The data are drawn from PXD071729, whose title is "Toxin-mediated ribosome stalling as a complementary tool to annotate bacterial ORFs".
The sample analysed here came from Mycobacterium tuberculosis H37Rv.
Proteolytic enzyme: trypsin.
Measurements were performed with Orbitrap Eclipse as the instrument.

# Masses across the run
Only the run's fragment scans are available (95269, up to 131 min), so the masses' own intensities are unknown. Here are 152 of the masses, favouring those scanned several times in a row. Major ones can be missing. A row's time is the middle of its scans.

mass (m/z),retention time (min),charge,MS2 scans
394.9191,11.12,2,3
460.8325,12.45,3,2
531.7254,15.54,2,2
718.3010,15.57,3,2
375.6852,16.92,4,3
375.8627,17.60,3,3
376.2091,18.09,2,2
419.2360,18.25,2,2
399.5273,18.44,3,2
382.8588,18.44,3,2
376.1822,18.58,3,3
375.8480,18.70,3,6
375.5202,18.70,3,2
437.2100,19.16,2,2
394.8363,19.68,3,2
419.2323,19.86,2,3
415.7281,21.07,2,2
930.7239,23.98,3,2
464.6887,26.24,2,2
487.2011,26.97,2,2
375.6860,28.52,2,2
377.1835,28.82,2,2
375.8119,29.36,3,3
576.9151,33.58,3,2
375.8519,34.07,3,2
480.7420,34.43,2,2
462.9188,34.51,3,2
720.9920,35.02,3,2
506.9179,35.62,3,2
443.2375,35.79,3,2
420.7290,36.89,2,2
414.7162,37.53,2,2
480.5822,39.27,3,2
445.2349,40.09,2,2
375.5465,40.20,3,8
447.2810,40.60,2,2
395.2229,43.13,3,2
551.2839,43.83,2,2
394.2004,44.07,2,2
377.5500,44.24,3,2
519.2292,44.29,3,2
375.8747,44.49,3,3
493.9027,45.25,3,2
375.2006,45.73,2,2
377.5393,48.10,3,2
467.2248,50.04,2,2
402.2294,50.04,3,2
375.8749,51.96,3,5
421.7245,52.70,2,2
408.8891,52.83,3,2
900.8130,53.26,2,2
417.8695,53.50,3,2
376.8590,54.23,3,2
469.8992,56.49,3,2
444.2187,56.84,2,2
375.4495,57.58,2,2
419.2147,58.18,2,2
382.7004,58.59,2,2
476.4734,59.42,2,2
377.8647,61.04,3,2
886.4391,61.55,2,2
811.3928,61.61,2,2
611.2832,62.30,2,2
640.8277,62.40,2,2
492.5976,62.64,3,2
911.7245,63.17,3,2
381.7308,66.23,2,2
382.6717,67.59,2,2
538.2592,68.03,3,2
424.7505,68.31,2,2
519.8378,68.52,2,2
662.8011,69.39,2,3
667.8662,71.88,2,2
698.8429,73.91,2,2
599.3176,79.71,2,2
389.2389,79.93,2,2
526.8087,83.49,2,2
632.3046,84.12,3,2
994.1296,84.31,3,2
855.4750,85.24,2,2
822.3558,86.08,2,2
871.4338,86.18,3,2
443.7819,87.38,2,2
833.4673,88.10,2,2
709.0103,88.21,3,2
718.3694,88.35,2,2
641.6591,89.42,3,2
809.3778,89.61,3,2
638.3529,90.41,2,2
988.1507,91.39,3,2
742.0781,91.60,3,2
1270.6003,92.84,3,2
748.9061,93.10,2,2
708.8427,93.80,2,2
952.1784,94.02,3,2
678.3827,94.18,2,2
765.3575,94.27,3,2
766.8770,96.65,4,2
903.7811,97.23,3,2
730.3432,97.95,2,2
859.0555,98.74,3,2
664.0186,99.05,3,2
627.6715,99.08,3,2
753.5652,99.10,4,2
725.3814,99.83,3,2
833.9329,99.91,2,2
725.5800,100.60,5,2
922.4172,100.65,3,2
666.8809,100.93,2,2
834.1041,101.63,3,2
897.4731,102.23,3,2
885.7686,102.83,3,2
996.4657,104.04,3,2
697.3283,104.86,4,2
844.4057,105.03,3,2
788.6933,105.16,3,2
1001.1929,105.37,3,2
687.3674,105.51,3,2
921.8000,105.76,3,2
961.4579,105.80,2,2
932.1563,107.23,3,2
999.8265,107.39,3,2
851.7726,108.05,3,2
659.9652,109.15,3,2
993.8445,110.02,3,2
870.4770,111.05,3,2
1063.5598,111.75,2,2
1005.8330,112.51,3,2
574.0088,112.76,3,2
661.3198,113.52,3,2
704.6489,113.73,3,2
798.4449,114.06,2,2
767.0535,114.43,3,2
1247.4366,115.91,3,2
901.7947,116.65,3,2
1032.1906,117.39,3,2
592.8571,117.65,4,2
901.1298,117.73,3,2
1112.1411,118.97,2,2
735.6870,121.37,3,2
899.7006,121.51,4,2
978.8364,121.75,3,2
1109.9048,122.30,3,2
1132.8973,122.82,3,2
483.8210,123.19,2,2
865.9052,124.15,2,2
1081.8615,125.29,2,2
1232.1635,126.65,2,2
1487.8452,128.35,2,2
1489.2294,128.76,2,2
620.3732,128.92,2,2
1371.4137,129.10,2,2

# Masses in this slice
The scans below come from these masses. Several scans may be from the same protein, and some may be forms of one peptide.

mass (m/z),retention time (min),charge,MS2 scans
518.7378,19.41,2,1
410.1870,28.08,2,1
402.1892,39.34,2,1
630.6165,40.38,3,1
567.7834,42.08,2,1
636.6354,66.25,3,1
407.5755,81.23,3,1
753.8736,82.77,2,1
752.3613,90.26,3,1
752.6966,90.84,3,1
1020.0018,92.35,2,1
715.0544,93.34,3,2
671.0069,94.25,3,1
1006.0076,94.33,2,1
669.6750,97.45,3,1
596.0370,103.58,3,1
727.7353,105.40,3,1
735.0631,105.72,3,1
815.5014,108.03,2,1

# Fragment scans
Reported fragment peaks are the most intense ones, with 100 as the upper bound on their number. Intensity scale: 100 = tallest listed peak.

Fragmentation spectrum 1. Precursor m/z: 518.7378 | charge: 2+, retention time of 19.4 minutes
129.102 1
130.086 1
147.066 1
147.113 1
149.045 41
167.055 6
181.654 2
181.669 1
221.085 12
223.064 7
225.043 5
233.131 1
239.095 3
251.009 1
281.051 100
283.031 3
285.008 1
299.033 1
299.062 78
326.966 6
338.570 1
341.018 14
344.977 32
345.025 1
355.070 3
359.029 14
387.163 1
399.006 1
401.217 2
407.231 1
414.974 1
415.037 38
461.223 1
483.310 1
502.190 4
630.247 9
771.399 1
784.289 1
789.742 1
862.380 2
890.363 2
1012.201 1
Top candidate: DRDDQPYK, probability 90%
Peak assignments: 630.247 b5 | 502.190 b4 | 890.363 b7 | 461.223 y7^2 | 147.113 y1 | 129.102 y1-H2O | 387.163 b3 | 130.086 y1-NH3 | 407.231 y3

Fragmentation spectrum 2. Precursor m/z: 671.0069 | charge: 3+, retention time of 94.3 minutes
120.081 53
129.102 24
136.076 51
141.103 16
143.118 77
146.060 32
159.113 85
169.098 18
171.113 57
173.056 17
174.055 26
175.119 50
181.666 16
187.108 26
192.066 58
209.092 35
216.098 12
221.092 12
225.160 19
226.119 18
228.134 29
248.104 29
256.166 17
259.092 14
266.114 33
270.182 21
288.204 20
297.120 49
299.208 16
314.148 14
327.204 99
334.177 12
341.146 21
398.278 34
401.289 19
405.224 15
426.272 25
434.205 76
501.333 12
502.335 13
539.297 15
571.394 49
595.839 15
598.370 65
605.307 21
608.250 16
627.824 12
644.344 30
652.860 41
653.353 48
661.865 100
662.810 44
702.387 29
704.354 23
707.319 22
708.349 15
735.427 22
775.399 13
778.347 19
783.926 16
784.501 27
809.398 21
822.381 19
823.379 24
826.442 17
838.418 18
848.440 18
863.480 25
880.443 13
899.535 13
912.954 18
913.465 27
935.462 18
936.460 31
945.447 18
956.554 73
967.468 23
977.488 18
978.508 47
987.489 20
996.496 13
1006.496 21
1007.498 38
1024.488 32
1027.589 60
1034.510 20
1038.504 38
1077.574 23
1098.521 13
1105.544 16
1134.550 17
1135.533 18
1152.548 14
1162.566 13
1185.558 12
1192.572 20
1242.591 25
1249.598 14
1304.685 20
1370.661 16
Top candidate: AVVGVQSGAGFAEGHPLPAGW[Trp->Kynurenin], probability 90%
Peak assignments: 327.204 b4 | 143.118 a2 | 434.205 y4 | 171.113 b2 | 120.081 immonium F | 1038.504 y10 | 209.092 y1 | 398.278 a5 | 266.114 y2 | 644.344 y6 | 248.104 y2-H2O | 426.272 b5 | 1242.591 y12 | 967.468 y9 | 270.182 b3 | 226.119 internal PAG | 838.418 y8 | 826.442 b10 | 256.166 internal VVG | 299.208 a4 | 1370.661 y14 | 405.224 internal GHPL | 216.098 internal SGA

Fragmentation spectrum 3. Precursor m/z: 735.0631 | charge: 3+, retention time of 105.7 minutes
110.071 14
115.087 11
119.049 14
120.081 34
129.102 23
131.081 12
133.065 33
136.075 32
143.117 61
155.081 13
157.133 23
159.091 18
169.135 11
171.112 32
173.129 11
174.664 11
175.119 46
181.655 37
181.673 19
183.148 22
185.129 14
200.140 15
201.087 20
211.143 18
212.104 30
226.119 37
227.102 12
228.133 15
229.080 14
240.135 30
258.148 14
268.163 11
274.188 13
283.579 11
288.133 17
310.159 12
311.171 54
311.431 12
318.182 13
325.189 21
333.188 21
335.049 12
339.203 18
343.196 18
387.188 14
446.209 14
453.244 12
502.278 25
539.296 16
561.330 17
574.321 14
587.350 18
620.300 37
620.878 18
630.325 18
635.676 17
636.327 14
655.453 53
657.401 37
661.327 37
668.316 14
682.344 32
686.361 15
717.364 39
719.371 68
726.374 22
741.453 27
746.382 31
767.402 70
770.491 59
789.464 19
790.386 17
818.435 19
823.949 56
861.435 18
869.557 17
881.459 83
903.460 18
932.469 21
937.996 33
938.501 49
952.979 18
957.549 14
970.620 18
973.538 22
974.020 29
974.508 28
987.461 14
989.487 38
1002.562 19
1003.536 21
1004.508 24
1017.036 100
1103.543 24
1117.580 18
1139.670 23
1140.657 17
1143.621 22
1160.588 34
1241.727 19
Top candidate: no reliable match

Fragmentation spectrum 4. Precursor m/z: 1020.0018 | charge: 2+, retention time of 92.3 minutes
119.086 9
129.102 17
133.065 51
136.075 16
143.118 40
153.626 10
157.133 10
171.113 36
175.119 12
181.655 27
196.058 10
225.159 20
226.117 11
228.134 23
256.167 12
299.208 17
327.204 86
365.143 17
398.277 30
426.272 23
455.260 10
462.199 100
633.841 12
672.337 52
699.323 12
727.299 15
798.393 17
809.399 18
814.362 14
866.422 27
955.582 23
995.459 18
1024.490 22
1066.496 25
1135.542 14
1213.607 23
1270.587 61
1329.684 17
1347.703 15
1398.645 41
Compared with scan 2, the neutral mass is about 27.99 Da heavier. Recurring here: that scan's b2, b4 and b5. Moved by the same mass: scan 2's y4 to 462.199, y6 to 672.337, y8 to 866.422, y9 to 995.459, y10 to 1066.496.
Top candidate: AVVGVQSGAGFAEGHPLPAGW[Dioxidation], probability 85%
Peak assignments: 462.199 y4 | 327.204 b4 | 1270.587 y12 | 672.337 y6 | 1398.645 y14 | 143.118 a2 | 171.113 b2 | 398.277 a5 | 866.422 y8 | 1066.496 y10 | 426.272 b5 | 228.134 internal VQ | 995.459 y9 | 809.399 y7 | 365.143 y3 | 299.208 a4 | 256.167 internal VVG | 226.117 internal PAG

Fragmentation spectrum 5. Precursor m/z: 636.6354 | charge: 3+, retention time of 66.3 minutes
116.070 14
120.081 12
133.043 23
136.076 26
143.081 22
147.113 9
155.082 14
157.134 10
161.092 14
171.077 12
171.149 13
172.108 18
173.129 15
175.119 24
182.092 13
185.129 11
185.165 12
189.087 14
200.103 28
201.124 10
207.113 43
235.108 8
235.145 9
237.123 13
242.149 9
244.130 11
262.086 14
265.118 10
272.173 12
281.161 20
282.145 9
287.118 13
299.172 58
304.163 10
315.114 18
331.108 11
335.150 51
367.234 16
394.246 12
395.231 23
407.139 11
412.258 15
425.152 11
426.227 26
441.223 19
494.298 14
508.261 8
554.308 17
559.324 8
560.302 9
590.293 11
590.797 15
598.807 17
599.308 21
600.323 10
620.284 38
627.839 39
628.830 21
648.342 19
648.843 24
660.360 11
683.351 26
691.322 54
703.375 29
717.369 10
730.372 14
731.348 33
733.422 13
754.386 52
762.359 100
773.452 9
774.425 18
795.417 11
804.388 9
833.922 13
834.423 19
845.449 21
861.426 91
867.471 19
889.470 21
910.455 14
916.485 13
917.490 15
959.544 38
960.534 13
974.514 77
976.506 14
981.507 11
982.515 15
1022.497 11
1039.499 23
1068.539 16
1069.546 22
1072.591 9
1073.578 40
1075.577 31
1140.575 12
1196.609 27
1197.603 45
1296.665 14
Top candidate: STC[Carbamidomethyl]TYVGASNLAELHER, probability 99%
Peak assignments: 754.386 y6 | 1196.609 y11 | 683.351 y5 | 136.076 immonium Y | 175.119 y1 | 648.843 y12^2 13C | 133.043 immonium C(cam) | 599.308 y11^2 13C | 648.342 y12^2 | 867.471 y7 | 441.223 y3 | 554.308 y4 | 598.807 y11^2 | 1068.539 y9 | 590.797 y11-NH3^2 13C | 189.087 b2 | 161.092 a2 | 171.077 b2-H2O | 331.108 b3-H2O | 981.507 y8 | 590.293 y11-NH3^2 | 304.163 y2
Probable second peptide in the scan: QAVIVAAGLDC[Carbamidomethyl]R (2+), giving 200.103 b2 | 299.172 b3 | 335.150 y2 | 412.258 b4 | 620.284 y5 | 691.322 y6 | 762.359 y7 | 861.426 y8 | 974.514 y9 | 1073.578 y10

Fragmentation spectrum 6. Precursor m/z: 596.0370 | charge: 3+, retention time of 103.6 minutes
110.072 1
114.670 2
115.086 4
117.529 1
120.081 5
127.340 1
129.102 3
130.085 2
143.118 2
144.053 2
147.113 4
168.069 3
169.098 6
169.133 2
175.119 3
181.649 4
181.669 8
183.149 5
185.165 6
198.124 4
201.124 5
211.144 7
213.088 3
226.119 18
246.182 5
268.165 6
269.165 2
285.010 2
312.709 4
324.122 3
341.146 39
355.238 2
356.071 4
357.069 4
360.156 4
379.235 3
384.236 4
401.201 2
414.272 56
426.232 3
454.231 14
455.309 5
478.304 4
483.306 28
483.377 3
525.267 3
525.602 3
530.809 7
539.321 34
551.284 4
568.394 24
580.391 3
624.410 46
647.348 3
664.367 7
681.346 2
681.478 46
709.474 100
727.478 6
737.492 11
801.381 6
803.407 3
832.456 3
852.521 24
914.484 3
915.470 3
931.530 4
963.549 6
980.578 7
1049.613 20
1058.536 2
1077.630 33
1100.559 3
Top candidate: RGGIVILPQDLPIPAVK, probability 99%
Peak assignments: 709.474 b7 | 414.272 y4 | 681.478 a7 | 624.410 y6 | 341.146 internal PQD | 539.321 y10^2 | 1077.630 y10 | 483.306 b5 | 852.521 y8 | 1049.613 b10 | 226.119 internal PQ | 454.231 internal LPQD | 737.492 y7 | 980.578 y9 | 530.809 y10-NH3^2 | 664.367 internal PQDLPI | 211.144 internal LP | 963.549 y9-NH3 | 268.165 internal PAV | 169.098 internal PA | 183.149 internal LP-CO | 246.182 y2 | 455.309 a5 | 312.709 y6^2 | 198.124 internal PQ-CO | 147.113 y1 | 551.284 internal PQDLP | 478.304 internal PIPAV | 384.236 b4 | 129.102 y1-H2O | 379.235 internal PIPA | 130.085 y1-NH3 | 355.238 b7^2

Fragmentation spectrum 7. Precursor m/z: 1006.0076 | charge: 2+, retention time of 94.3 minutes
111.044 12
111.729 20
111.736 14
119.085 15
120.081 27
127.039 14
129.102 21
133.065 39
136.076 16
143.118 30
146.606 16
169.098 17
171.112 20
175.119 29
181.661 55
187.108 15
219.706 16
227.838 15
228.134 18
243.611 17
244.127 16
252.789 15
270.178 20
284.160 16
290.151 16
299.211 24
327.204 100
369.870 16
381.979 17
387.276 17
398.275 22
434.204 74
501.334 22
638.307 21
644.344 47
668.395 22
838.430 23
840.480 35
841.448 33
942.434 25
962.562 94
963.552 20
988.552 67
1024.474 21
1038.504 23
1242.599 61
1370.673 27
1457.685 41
Same neutral mass as scan 2, at another charge and at about the same time. Recurring here: that scan's b3, b4, y4, y6, y8, y10, y12 and y14.
Top candidate: AVVGVQSGAGFAEGHPLPAGW[Trp->Kynurenin], probability 85%
Peak assignments: 327.204 b4 | 434.204 y4 | 1242.599 y12 | 644.344 y6 | 1457.685 y15 | 143.118 a2 | 120.081 immonium F | 1370.673 y14 | 299.211 a4 | 838.430 y8 | 1038.504 y10 | 171.112 b2 | 270.178 b3

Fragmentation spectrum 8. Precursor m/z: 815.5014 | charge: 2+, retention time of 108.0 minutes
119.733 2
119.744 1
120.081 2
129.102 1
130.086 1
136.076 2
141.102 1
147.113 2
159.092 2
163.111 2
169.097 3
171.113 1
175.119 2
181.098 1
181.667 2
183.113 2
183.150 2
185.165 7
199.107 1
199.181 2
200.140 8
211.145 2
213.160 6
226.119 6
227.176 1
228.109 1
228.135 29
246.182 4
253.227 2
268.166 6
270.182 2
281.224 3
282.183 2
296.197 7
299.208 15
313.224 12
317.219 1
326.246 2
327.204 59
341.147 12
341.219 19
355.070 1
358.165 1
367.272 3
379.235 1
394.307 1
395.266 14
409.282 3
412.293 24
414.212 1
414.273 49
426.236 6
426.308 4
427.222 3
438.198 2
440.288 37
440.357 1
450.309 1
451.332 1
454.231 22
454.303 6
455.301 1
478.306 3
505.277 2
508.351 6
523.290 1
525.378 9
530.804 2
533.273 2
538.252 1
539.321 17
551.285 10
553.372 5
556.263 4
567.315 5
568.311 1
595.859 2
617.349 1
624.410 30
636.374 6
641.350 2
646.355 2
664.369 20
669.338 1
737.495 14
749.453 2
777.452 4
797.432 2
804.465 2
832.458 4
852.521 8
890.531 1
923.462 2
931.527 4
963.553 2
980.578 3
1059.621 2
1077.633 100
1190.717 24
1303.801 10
Relative to scan 6, the neutral mass is about 156.10 Da lighter. Shared peaks include scan 6's y2, y4, y6, y7, y8, y9, y10 and y10^2. Moved by the same mass: that scan's b4 to 228.135 (b3 here), b5 to 327.204 (b4 here), b7 to 553.372 (b6 here).
Top candidate: GGIVILPQDLPIPAVK, probability 99%
Peak assignments: 1077.633 y10 | 327.204 b4 | 414.273 y4 | 440.288 b5 | 624.410 y6 | 228.135 b3 | 1190.717 y11 | 412.293 a5 | 454.231 internal LPQD | 664.369 internal PQDLPI | 539.321 y10^2 | 299.208 y3-H2O | 737.495 y7 | 341.147 internal PQD | 551.285 internal PQDLP | 1303.801 y12 | 525.378 a6 | 852.521 y8 | 200.140 a3 | 185.165 internal IV-CO | 213.160 internal IV | 268.166 internal PAV | 226.119 internal PQ | 553.372 b6 | 246.182 y2 | 169.097 internal PA | 980.578 y9 | 478.306 internal PIPAV | 199.181 internal IL-CO | 1059.621 y10-H2O | 147.113 y1 | 595.859 y11^2 | 963.553 y9-NH3 | 183.150 internal LP-CO | 270.182 internal GIV | 326.246 internal IVI | 530.804 y10-NH3^2 | 282.183 internal IPA | 211.145 internal LP | 129.102 y1-H2O | 130.086 y1-NH3 | 171.113 internal GI | 379.235 internal PIPA | 317.219 y3 | 227.176 internal IL | 141.102 internal PA-CO

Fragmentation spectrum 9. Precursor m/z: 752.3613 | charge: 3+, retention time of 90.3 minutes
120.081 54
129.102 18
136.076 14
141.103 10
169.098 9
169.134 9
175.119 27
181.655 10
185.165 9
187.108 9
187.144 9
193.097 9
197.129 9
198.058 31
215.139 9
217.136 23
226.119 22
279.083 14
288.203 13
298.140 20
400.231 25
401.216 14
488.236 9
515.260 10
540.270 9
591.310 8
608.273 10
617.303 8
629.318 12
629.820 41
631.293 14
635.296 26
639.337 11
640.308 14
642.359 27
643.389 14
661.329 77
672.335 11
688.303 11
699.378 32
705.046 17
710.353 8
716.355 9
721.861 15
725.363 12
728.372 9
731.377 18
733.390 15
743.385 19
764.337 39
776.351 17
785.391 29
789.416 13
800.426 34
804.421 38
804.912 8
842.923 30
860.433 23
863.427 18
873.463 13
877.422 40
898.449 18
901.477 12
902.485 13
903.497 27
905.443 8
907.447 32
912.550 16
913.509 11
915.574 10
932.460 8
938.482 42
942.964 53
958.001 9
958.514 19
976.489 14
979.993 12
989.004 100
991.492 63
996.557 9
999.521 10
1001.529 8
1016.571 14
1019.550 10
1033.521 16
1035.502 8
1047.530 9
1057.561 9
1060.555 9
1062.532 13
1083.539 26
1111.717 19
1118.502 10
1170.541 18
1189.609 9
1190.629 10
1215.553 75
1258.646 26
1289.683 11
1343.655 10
Top candidate: MM[Oxidation]TGVGRPQFSAVLEC[Carbamidomethyl]ASAAR, probability 70%; alternatively M[Oxidation]MTGVGRPQFSAVLEC[Carbamidomethyl]ASAAR, probability 25%
The peaks do not settle the modification site.
Peak assignments (best match): 989.004 y19^2 | 120.081 immonium F | 938.482 y18^2 | 877.422 y8 | 764.337 y7 | 175.119 y1 | 635.296 y6 | 860.433 y16^2 | 976.489 y9 | 640.308 b12^2 | 631.293 b12-H2O^2 | 279.083 b2 | 1062.532 y20^2 | 979.993 y19-H2O^2 | 515.260 y10-H2O^2 | 1047.530 y10

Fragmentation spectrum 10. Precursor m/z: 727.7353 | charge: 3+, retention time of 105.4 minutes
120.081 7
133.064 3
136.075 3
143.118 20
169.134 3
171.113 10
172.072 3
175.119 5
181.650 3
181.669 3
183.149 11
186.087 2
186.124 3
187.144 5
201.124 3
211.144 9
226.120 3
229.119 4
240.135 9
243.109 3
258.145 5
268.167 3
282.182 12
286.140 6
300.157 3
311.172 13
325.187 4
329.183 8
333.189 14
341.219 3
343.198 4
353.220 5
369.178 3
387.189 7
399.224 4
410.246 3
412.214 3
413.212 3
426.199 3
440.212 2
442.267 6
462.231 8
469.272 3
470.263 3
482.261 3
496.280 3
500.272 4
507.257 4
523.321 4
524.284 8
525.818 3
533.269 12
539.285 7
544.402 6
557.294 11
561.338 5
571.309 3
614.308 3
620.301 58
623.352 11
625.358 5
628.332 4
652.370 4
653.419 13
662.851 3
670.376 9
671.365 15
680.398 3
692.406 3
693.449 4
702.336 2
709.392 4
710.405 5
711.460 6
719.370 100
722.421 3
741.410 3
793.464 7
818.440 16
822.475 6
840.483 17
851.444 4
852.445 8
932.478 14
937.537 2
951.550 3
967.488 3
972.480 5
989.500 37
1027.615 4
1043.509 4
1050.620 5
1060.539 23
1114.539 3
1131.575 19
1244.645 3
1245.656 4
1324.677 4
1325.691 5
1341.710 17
Top candidate: AVSALDLGLPLAAGNVVSAEGTR, probability 99%
Peak assignments: 719.370 y7 | 620.301 y6 | 989.500 y10 | 1060.539 y11 | 143.118 a2 | 1131.575 y12 | 1341.710 y14 | 840.483 b9 | 818.440 y8 | 671.365 y14^2 | 932.478 y9 | 333.189 y3 | 311.172 b4-H2O | 533.269 y5 | 282.182 internal PLA | 557.294 b6 | 183.149 internal LP-CO | 171.113 b2 | 670.376 b7 | 240.135 b3-H2O | 211.144 internal LP | 524.284 internal PLAAGN | 462.231 y4 | 329.183 b4 | 539.285 b6-H2O | 387.189 internal SALD | 822.475 b9-H2O | 286.140 internal DLG | 442.267 b5 | 353.220 internal PLAA | 258.145 b3 | 972.480 y10-NH3 | 175.119 y1 | 1050.620 b11 | 1325.691 y14-NH3 13C | 1324.677 y14-NH3 | 709.392 b8-H2O | 1043.509 y11-NH3 | 652.370 b7-H2O | 399.224 internal LDLG | 229.119 internal LD | 662.851 y14-NH3^2 | 1114.539 y12-NH3 | 201.124 internal LD-CO | 243.109 internal AGN | 268.167 internal GLP | 300.157 internal ALD | 172.072 internal GN | 702.336 y7-NH3 | 937.537 b10

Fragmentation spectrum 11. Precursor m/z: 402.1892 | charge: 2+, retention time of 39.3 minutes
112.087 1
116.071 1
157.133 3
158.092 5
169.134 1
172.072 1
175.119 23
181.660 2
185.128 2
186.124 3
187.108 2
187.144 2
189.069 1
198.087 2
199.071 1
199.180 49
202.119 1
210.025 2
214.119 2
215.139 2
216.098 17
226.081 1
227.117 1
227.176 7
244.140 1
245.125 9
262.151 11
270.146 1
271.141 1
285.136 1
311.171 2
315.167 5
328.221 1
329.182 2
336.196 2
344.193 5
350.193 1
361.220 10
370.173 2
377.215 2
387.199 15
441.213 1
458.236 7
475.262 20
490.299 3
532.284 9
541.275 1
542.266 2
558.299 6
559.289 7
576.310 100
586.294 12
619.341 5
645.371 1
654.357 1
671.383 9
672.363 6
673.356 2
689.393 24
Top candidate: MGLDPDR, probability 80%
Peak assignments: 175.119 y1 | 387.199 y3 | 158.092 y1-NH3 | 370.173 y3-NH3 | 112.087 immonium R-NH3 | 189.069 b2

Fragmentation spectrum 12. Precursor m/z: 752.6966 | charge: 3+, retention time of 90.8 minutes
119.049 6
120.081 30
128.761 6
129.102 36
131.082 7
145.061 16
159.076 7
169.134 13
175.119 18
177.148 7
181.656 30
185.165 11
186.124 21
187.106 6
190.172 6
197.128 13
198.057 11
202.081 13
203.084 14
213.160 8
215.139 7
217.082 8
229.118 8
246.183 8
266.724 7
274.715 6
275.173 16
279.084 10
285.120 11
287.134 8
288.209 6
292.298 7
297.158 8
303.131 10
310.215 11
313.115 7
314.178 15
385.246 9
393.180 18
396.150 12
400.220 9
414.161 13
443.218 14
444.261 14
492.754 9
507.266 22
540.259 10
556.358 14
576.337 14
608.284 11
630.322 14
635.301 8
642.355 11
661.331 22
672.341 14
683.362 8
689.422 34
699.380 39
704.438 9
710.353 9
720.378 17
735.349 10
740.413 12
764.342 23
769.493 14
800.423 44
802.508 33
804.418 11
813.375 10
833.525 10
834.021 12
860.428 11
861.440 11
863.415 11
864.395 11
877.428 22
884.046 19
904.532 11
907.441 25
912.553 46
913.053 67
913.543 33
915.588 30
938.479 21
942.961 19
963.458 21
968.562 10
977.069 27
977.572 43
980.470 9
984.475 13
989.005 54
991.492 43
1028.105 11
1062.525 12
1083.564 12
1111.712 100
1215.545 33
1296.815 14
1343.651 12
Top candidate: MM[Oxidation]TGVGRPQFSAVLEC[Carbamidomethyl]ASAAR via the M+1 peak, probability 70%; alternatively M[Oxidation]MTGVGRPQFSAVLEC[Carbamidomethyl]ASAAR via the M+1 peak, probability 10%
The peaks do not settle the modification site.
Peak assignments (best match): 989.005 y19^2 | 120.081 immonium F | 764.342 y7 | 877.428 y8 | 938.479 y18^2 | 175.119 y1 | 1062.525 y20^2 | 860.428 y16^2 | 279.084 b2 | 635.301 y6

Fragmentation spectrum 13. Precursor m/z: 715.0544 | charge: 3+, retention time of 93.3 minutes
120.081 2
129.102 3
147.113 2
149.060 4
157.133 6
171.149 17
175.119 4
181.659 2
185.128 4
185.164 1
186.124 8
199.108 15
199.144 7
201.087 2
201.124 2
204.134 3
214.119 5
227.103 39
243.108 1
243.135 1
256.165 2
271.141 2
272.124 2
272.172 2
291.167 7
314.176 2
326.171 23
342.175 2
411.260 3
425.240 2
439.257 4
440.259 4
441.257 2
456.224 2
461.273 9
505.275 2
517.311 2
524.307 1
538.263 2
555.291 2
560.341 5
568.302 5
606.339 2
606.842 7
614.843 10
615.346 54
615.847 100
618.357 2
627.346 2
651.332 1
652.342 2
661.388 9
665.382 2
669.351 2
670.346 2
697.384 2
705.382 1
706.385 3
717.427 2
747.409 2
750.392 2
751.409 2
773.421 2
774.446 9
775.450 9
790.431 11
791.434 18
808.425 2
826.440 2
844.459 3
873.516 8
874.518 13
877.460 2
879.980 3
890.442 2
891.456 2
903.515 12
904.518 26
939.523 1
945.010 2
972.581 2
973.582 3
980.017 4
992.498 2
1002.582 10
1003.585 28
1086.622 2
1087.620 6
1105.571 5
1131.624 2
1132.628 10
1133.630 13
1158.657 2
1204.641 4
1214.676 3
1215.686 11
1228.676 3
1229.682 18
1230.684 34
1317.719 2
Top candidate: ALAEAGVDVLVIDTAHGHQVK, probability 90%
Peak assignments: 157.133 a2 | 1105.571 y10 | 185.128 b2 | 1204.641 y11 | 980.017 y19^2 | 129.102 y1-H2O | 844.459 y16^2 | 879.980 y17^2 | 147.113 y1 | 1317.719 y12 | 992.498 y9 | 877.460 y8 | 256.165 b3 | 808.425 b9-H2O | 826.440 b9 | 705.382 y6 | 939.523 b10
Probable second peptide in the scan: VVPEVLETVGLSGK (2+), giving 199.144 b2 | 204.134 y2 | 291.167 y3 | 425.240 b4 | 461.273 y5 | 524.307 b5 | 560.341 y6 | 661.388 y7 | 790.431 y8 | 903.515 y9 | 1002.582 y10 | 1131.624 y11 | 1228.676 y12

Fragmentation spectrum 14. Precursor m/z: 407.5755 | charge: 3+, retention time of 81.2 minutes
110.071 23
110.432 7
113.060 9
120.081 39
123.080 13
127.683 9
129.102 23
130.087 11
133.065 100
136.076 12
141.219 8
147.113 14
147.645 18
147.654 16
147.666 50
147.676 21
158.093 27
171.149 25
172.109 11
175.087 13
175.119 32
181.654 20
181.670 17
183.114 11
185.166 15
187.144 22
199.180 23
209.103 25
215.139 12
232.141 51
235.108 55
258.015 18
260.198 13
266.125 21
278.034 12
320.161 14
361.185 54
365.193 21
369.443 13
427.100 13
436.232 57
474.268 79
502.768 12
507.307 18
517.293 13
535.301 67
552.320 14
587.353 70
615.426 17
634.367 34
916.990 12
Top candidate: AHGVAVVILEGR, probability 99%
Peak assignments: 474.268 y4 | 587.353 y5 | 535.301 b6 | 436.232 b5 | 361.185 y3 | 232.141 y2 | 634.367 b7 | 175.119 y1 | 158.093 y1-NH3 | 209.103 b2 | 110.071 immonium H | 365.193 b4 | 266.125 b3 | 507.307 a6 | 517.293 b6-H2O

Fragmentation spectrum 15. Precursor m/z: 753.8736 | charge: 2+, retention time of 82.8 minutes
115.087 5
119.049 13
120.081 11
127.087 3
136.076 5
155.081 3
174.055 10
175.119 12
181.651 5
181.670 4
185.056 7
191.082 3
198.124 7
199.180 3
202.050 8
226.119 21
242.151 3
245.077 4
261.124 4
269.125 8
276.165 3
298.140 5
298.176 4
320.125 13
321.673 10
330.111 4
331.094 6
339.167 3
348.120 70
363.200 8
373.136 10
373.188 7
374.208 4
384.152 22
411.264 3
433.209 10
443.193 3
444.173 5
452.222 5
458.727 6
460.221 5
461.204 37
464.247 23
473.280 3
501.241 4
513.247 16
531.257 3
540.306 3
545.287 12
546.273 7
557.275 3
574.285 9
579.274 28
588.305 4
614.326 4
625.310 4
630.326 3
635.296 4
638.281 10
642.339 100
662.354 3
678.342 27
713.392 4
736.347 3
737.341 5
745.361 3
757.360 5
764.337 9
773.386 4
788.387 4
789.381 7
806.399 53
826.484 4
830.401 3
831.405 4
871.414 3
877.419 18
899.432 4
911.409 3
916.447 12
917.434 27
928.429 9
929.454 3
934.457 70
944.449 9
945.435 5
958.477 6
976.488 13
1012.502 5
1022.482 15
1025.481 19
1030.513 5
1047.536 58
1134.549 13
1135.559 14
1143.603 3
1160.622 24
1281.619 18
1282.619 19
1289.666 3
Top candidate: PQFSAVLEC[Carbamidomethyl]ASAAR, probability 99%
Peak assignments: 1047.536 y10 | 226.119 b2 | 1282.619 y12 13C | 877.419 y8 | 1281.619 y12 | 513.247 b5-H2O | 1135.559 y11 13C | 1134.549 y11 | 976.488 y9 | 175.119 y1 | 120.081 immonium F | 764.337 y7 | 373.188 b3 | 198.124 a2 | 958.477 y9-H2O | 460.221 b4 | 1030.513 y10-NH3 | 635.296 y6 | 630.326 b6 | 745.361 p-NH3^2 | 531.257 b5 | 443.193 b4-NH3

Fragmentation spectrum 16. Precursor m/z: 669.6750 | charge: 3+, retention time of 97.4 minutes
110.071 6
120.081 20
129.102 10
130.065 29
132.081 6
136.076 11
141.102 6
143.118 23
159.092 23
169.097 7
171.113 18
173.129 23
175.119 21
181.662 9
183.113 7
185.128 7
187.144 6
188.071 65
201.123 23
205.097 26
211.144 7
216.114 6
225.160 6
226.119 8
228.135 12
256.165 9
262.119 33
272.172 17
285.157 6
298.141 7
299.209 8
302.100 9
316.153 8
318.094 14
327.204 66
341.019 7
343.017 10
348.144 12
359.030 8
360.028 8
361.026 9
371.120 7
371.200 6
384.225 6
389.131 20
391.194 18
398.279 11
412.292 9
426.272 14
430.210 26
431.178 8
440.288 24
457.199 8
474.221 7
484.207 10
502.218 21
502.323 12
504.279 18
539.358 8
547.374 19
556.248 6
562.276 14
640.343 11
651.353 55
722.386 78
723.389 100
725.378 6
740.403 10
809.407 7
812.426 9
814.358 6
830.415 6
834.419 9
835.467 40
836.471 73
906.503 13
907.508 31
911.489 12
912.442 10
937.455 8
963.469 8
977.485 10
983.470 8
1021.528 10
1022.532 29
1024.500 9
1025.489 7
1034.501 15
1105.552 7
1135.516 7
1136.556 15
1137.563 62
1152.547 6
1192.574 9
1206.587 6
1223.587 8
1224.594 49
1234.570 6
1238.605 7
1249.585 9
Against scan 2, this peptide measures about 4.00 Da lighter. Recurring here: that scan's b2, b4 and b5. Shifted by that mass: scan 2's y1 to 205.097, y2 to 262.119, y4 to 430.210, y6 to 640.343, y8 to 834.419.
Top candidate: AVVGVQSGAGFAEGHPLPAGW, probability 98%
Peak assignments: 327.204 b4 | 262.119 y2 | 205.097 y1 | 430.210 y4 | 143.118 a2 | 159.092 immonium W | 120.081 immonium F | 171.113 b2 | 1034.501 y10 | 426.272 b5 | 398.279 a5 | 640.343 y6 | 834.419 y8 | 299.209 a4 | 963.469 y9 | 1238.605 y12 | 110.071 immonium H
Probable second peptide in the scan: LSDDALAFLSER (2+), giving 175.119 y1 | 201.123 b2 | 316.153 b3 | 391.194 y3 | 431.178 b4 | 502.218 b5 | 504.279 y4 | 722.386 y6 | 835.467 y7 | 906.503 y8 | 1021.528 y9 | 1136.556 y10 | 1223.587 y11

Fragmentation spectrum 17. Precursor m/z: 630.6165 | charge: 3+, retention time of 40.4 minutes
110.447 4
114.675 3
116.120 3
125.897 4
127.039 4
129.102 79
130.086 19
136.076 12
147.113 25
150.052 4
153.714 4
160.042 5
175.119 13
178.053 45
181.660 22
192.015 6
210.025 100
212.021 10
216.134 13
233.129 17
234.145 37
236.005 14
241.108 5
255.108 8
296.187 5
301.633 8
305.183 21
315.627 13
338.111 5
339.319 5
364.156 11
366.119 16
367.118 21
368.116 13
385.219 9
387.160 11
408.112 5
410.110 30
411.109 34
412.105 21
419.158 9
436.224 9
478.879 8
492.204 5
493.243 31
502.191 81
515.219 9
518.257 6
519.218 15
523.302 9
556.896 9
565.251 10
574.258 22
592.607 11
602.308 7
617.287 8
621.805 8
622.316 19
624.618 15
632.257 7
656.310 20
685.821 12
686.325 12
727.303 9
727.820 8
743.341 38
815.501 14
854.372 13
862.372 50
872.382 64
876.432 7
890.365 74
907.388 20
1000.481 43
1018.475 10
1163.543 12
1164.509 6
Compared with scan 1, the neutral mass is about 853.37 Da heavier. Shared peaks include scan 1's b3, b4, b7 and y1.
Top candidate: DRDDQPYKESYGMASK, probability 99%
Peak assignments: 502.191 b4 | 129.102 y1-H2O | 890.365 b7 | 872.382 y8 | 862.372 a7 | 1000.481 y9 | 743.341 y7 | 234.145 y2 | 493.243 y5 | 147.113 y1 | 574.258 b9^2 | 305.183 y3 | 656.310 y6 | 130.086 y1-NH3 | 624.618 p-H2O^3 | 216.134 y2-H2O | 854.372 y8-H2O | 315.627 b5^2 | 136.076 immonium Y | 1163.543 y10 | 686.325 y12-NH3^2 | 685.821 y12-H2O^2 | 364.156 b6^2 | 387.160 b3 | 565.251 b9-H2O^2 | 515.219 internal RDDQ | 727.303 b6 | 436.224 y4 | 255.108 b2-NH3 | 727.820 b12^2

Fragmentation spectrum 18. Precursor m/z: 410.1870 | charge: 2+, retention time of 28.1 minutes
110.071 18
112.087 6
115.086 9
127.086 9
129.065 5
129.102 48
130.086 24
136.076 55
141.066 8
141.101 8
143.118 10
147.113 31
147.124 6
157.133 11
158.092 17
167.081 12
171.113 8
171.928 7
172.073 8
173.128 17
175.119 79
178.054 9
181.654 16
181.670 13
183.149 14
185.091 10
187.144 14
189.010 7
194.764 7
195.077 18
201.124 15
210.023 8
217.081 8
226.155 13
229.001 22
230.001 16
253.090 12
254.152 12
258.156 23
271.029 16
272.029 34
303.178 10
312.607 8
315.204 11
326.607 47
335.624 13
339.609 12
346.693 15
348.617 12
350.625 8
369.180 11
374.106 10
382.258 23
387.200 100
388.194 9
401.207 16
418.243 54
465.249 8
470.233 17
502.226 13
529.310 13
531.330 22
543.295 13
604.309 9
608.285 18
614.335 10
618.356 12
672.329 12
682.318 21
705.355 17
Top candidate: M[Oxidation]GLDPDR, probability 95%
Peak assignments: 387.200 y3 | 175.119 y1 | 158.092 y1-NH3 | 502.226 y4 | 672.329 y6 | 254.152 b3-CH4SO | 141.066 b2-CH4SO | 112.087 immonium R-NH3

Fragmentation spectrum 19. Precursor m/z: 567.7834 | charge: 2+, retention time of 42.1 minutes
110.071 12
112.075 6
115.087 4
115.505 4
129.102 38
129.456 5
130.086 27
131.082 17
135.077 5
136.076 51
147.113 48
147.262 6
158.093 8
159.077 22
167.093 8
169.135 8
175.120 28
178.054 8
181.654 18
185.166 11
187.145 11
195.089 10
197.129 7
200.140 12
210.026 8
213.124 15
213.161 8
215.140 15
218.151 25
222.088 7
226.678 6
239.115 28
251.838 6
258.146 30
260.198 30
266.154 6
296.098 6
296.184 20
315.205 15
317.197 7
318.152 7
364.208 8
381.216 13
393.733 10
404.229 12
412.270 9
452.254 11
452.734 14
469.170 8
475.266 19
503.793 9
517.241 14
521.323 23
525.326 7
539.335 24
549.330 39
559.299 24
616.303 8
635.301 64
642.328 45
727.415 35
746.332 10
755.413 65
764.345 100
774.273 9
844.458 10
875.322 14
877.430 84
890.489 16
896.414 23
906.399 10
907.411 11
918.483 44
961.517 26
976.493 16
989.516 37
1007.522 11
Relative to scan 15, this peptide measures about 372.18 Da lighter. Shared peaks include that scan's y1, y6, y7, y8 and y9. Shifted by that mass: that scan's b5 to 159.077 (b2 here), b6 to 258.146 (b3 here).
Top candidate: SAVLEC[Carbamidomethyl]ASAAR, probability 99%
Peak assignments: 764.345 y7 | 877.430 y8 | 635.301 y6 | 258.146 b3 | 175.120 y1 | 159.077 b2 | 475.266 y5 | 131.082 a2 | 976.493 y9 | 404.229 y4 | 746.332 y7-H2O | 158.093 y1-NH3 | 317.197 y3 | 318.152 y6^2

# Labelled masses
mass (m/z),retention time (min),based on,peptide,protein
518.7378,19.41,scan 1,DRDDQPYK,guaB1
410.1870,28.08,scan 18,M[Oxidation]GLDPDR,guaB1
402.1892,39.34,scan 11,MGLDPDR (uncertain),"guaB1, if the peptide is right"
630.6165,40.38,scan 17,DRDDQPYKESYGMASK,guaB1
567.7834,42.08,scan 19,SAVLEC[Carbamidomethyl]ASAAR,guaB1
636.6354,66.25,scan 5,STC[Carbamidomethyl]TYVGASNLAELHER,guaB1
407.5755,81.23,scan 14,AHGVAVVILEGR,guaB1
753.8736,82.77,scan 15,PQFSAVLEC[Carbamidomethyl]ASAAR,guaB1
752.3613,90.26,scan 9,MM[Oxidation]TGVGRPQFSAVLEC[Carbamidomethyl]ASAAR (site uncertain),guaB1
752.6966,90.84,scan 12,MM[Oxidation]TGVGRPQFSAVLEC[Carbamidomethyl]ASAAR via the M+1 peak (uncertain),"guaB1, if the peptide is right"
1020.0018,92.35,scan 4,AVVGVQSGAGFAEGHPLPAGW[Dioxidation],guaB1
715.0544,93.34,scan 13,ALAEAGVDVLVIDTAHGHQVK,guaB1
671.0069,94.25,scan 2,AVVGVQSGAGFAEGHPLPAGW[Trp->Kynurenin],guaB1
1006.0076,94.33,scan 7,AVVGVQSGAGFAEGHPLPAGW[Trp->Kynurenin],guaB1
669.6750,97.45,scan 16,AVVGVQSGAGFAEGHPLPAGW,guaB1
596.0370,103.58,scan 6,RGGIVILPQDLPIPAVK,guaB1
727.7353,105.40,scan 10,AVSALDLGLPLAAGNVVSAEGTR,guaB1
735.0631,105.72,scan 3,unknown,-
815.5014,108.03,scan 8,GGIVILPQDLPIPAVK,guaB1

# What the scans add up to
- Scans 1, 2, 4, 5, 6, 7, 8, 9, 10, 13, 14, 15, 16, 17, 18 and 19: 13 peptides of GMP reductase (guaB1, P9WKI3). These scans cover residues 68-84, 120-131, 234-254, 261-283, 307-327, 375-390, 420-426 and 442-479 of its 479 residues. Scans 11 and 12 may belong here too.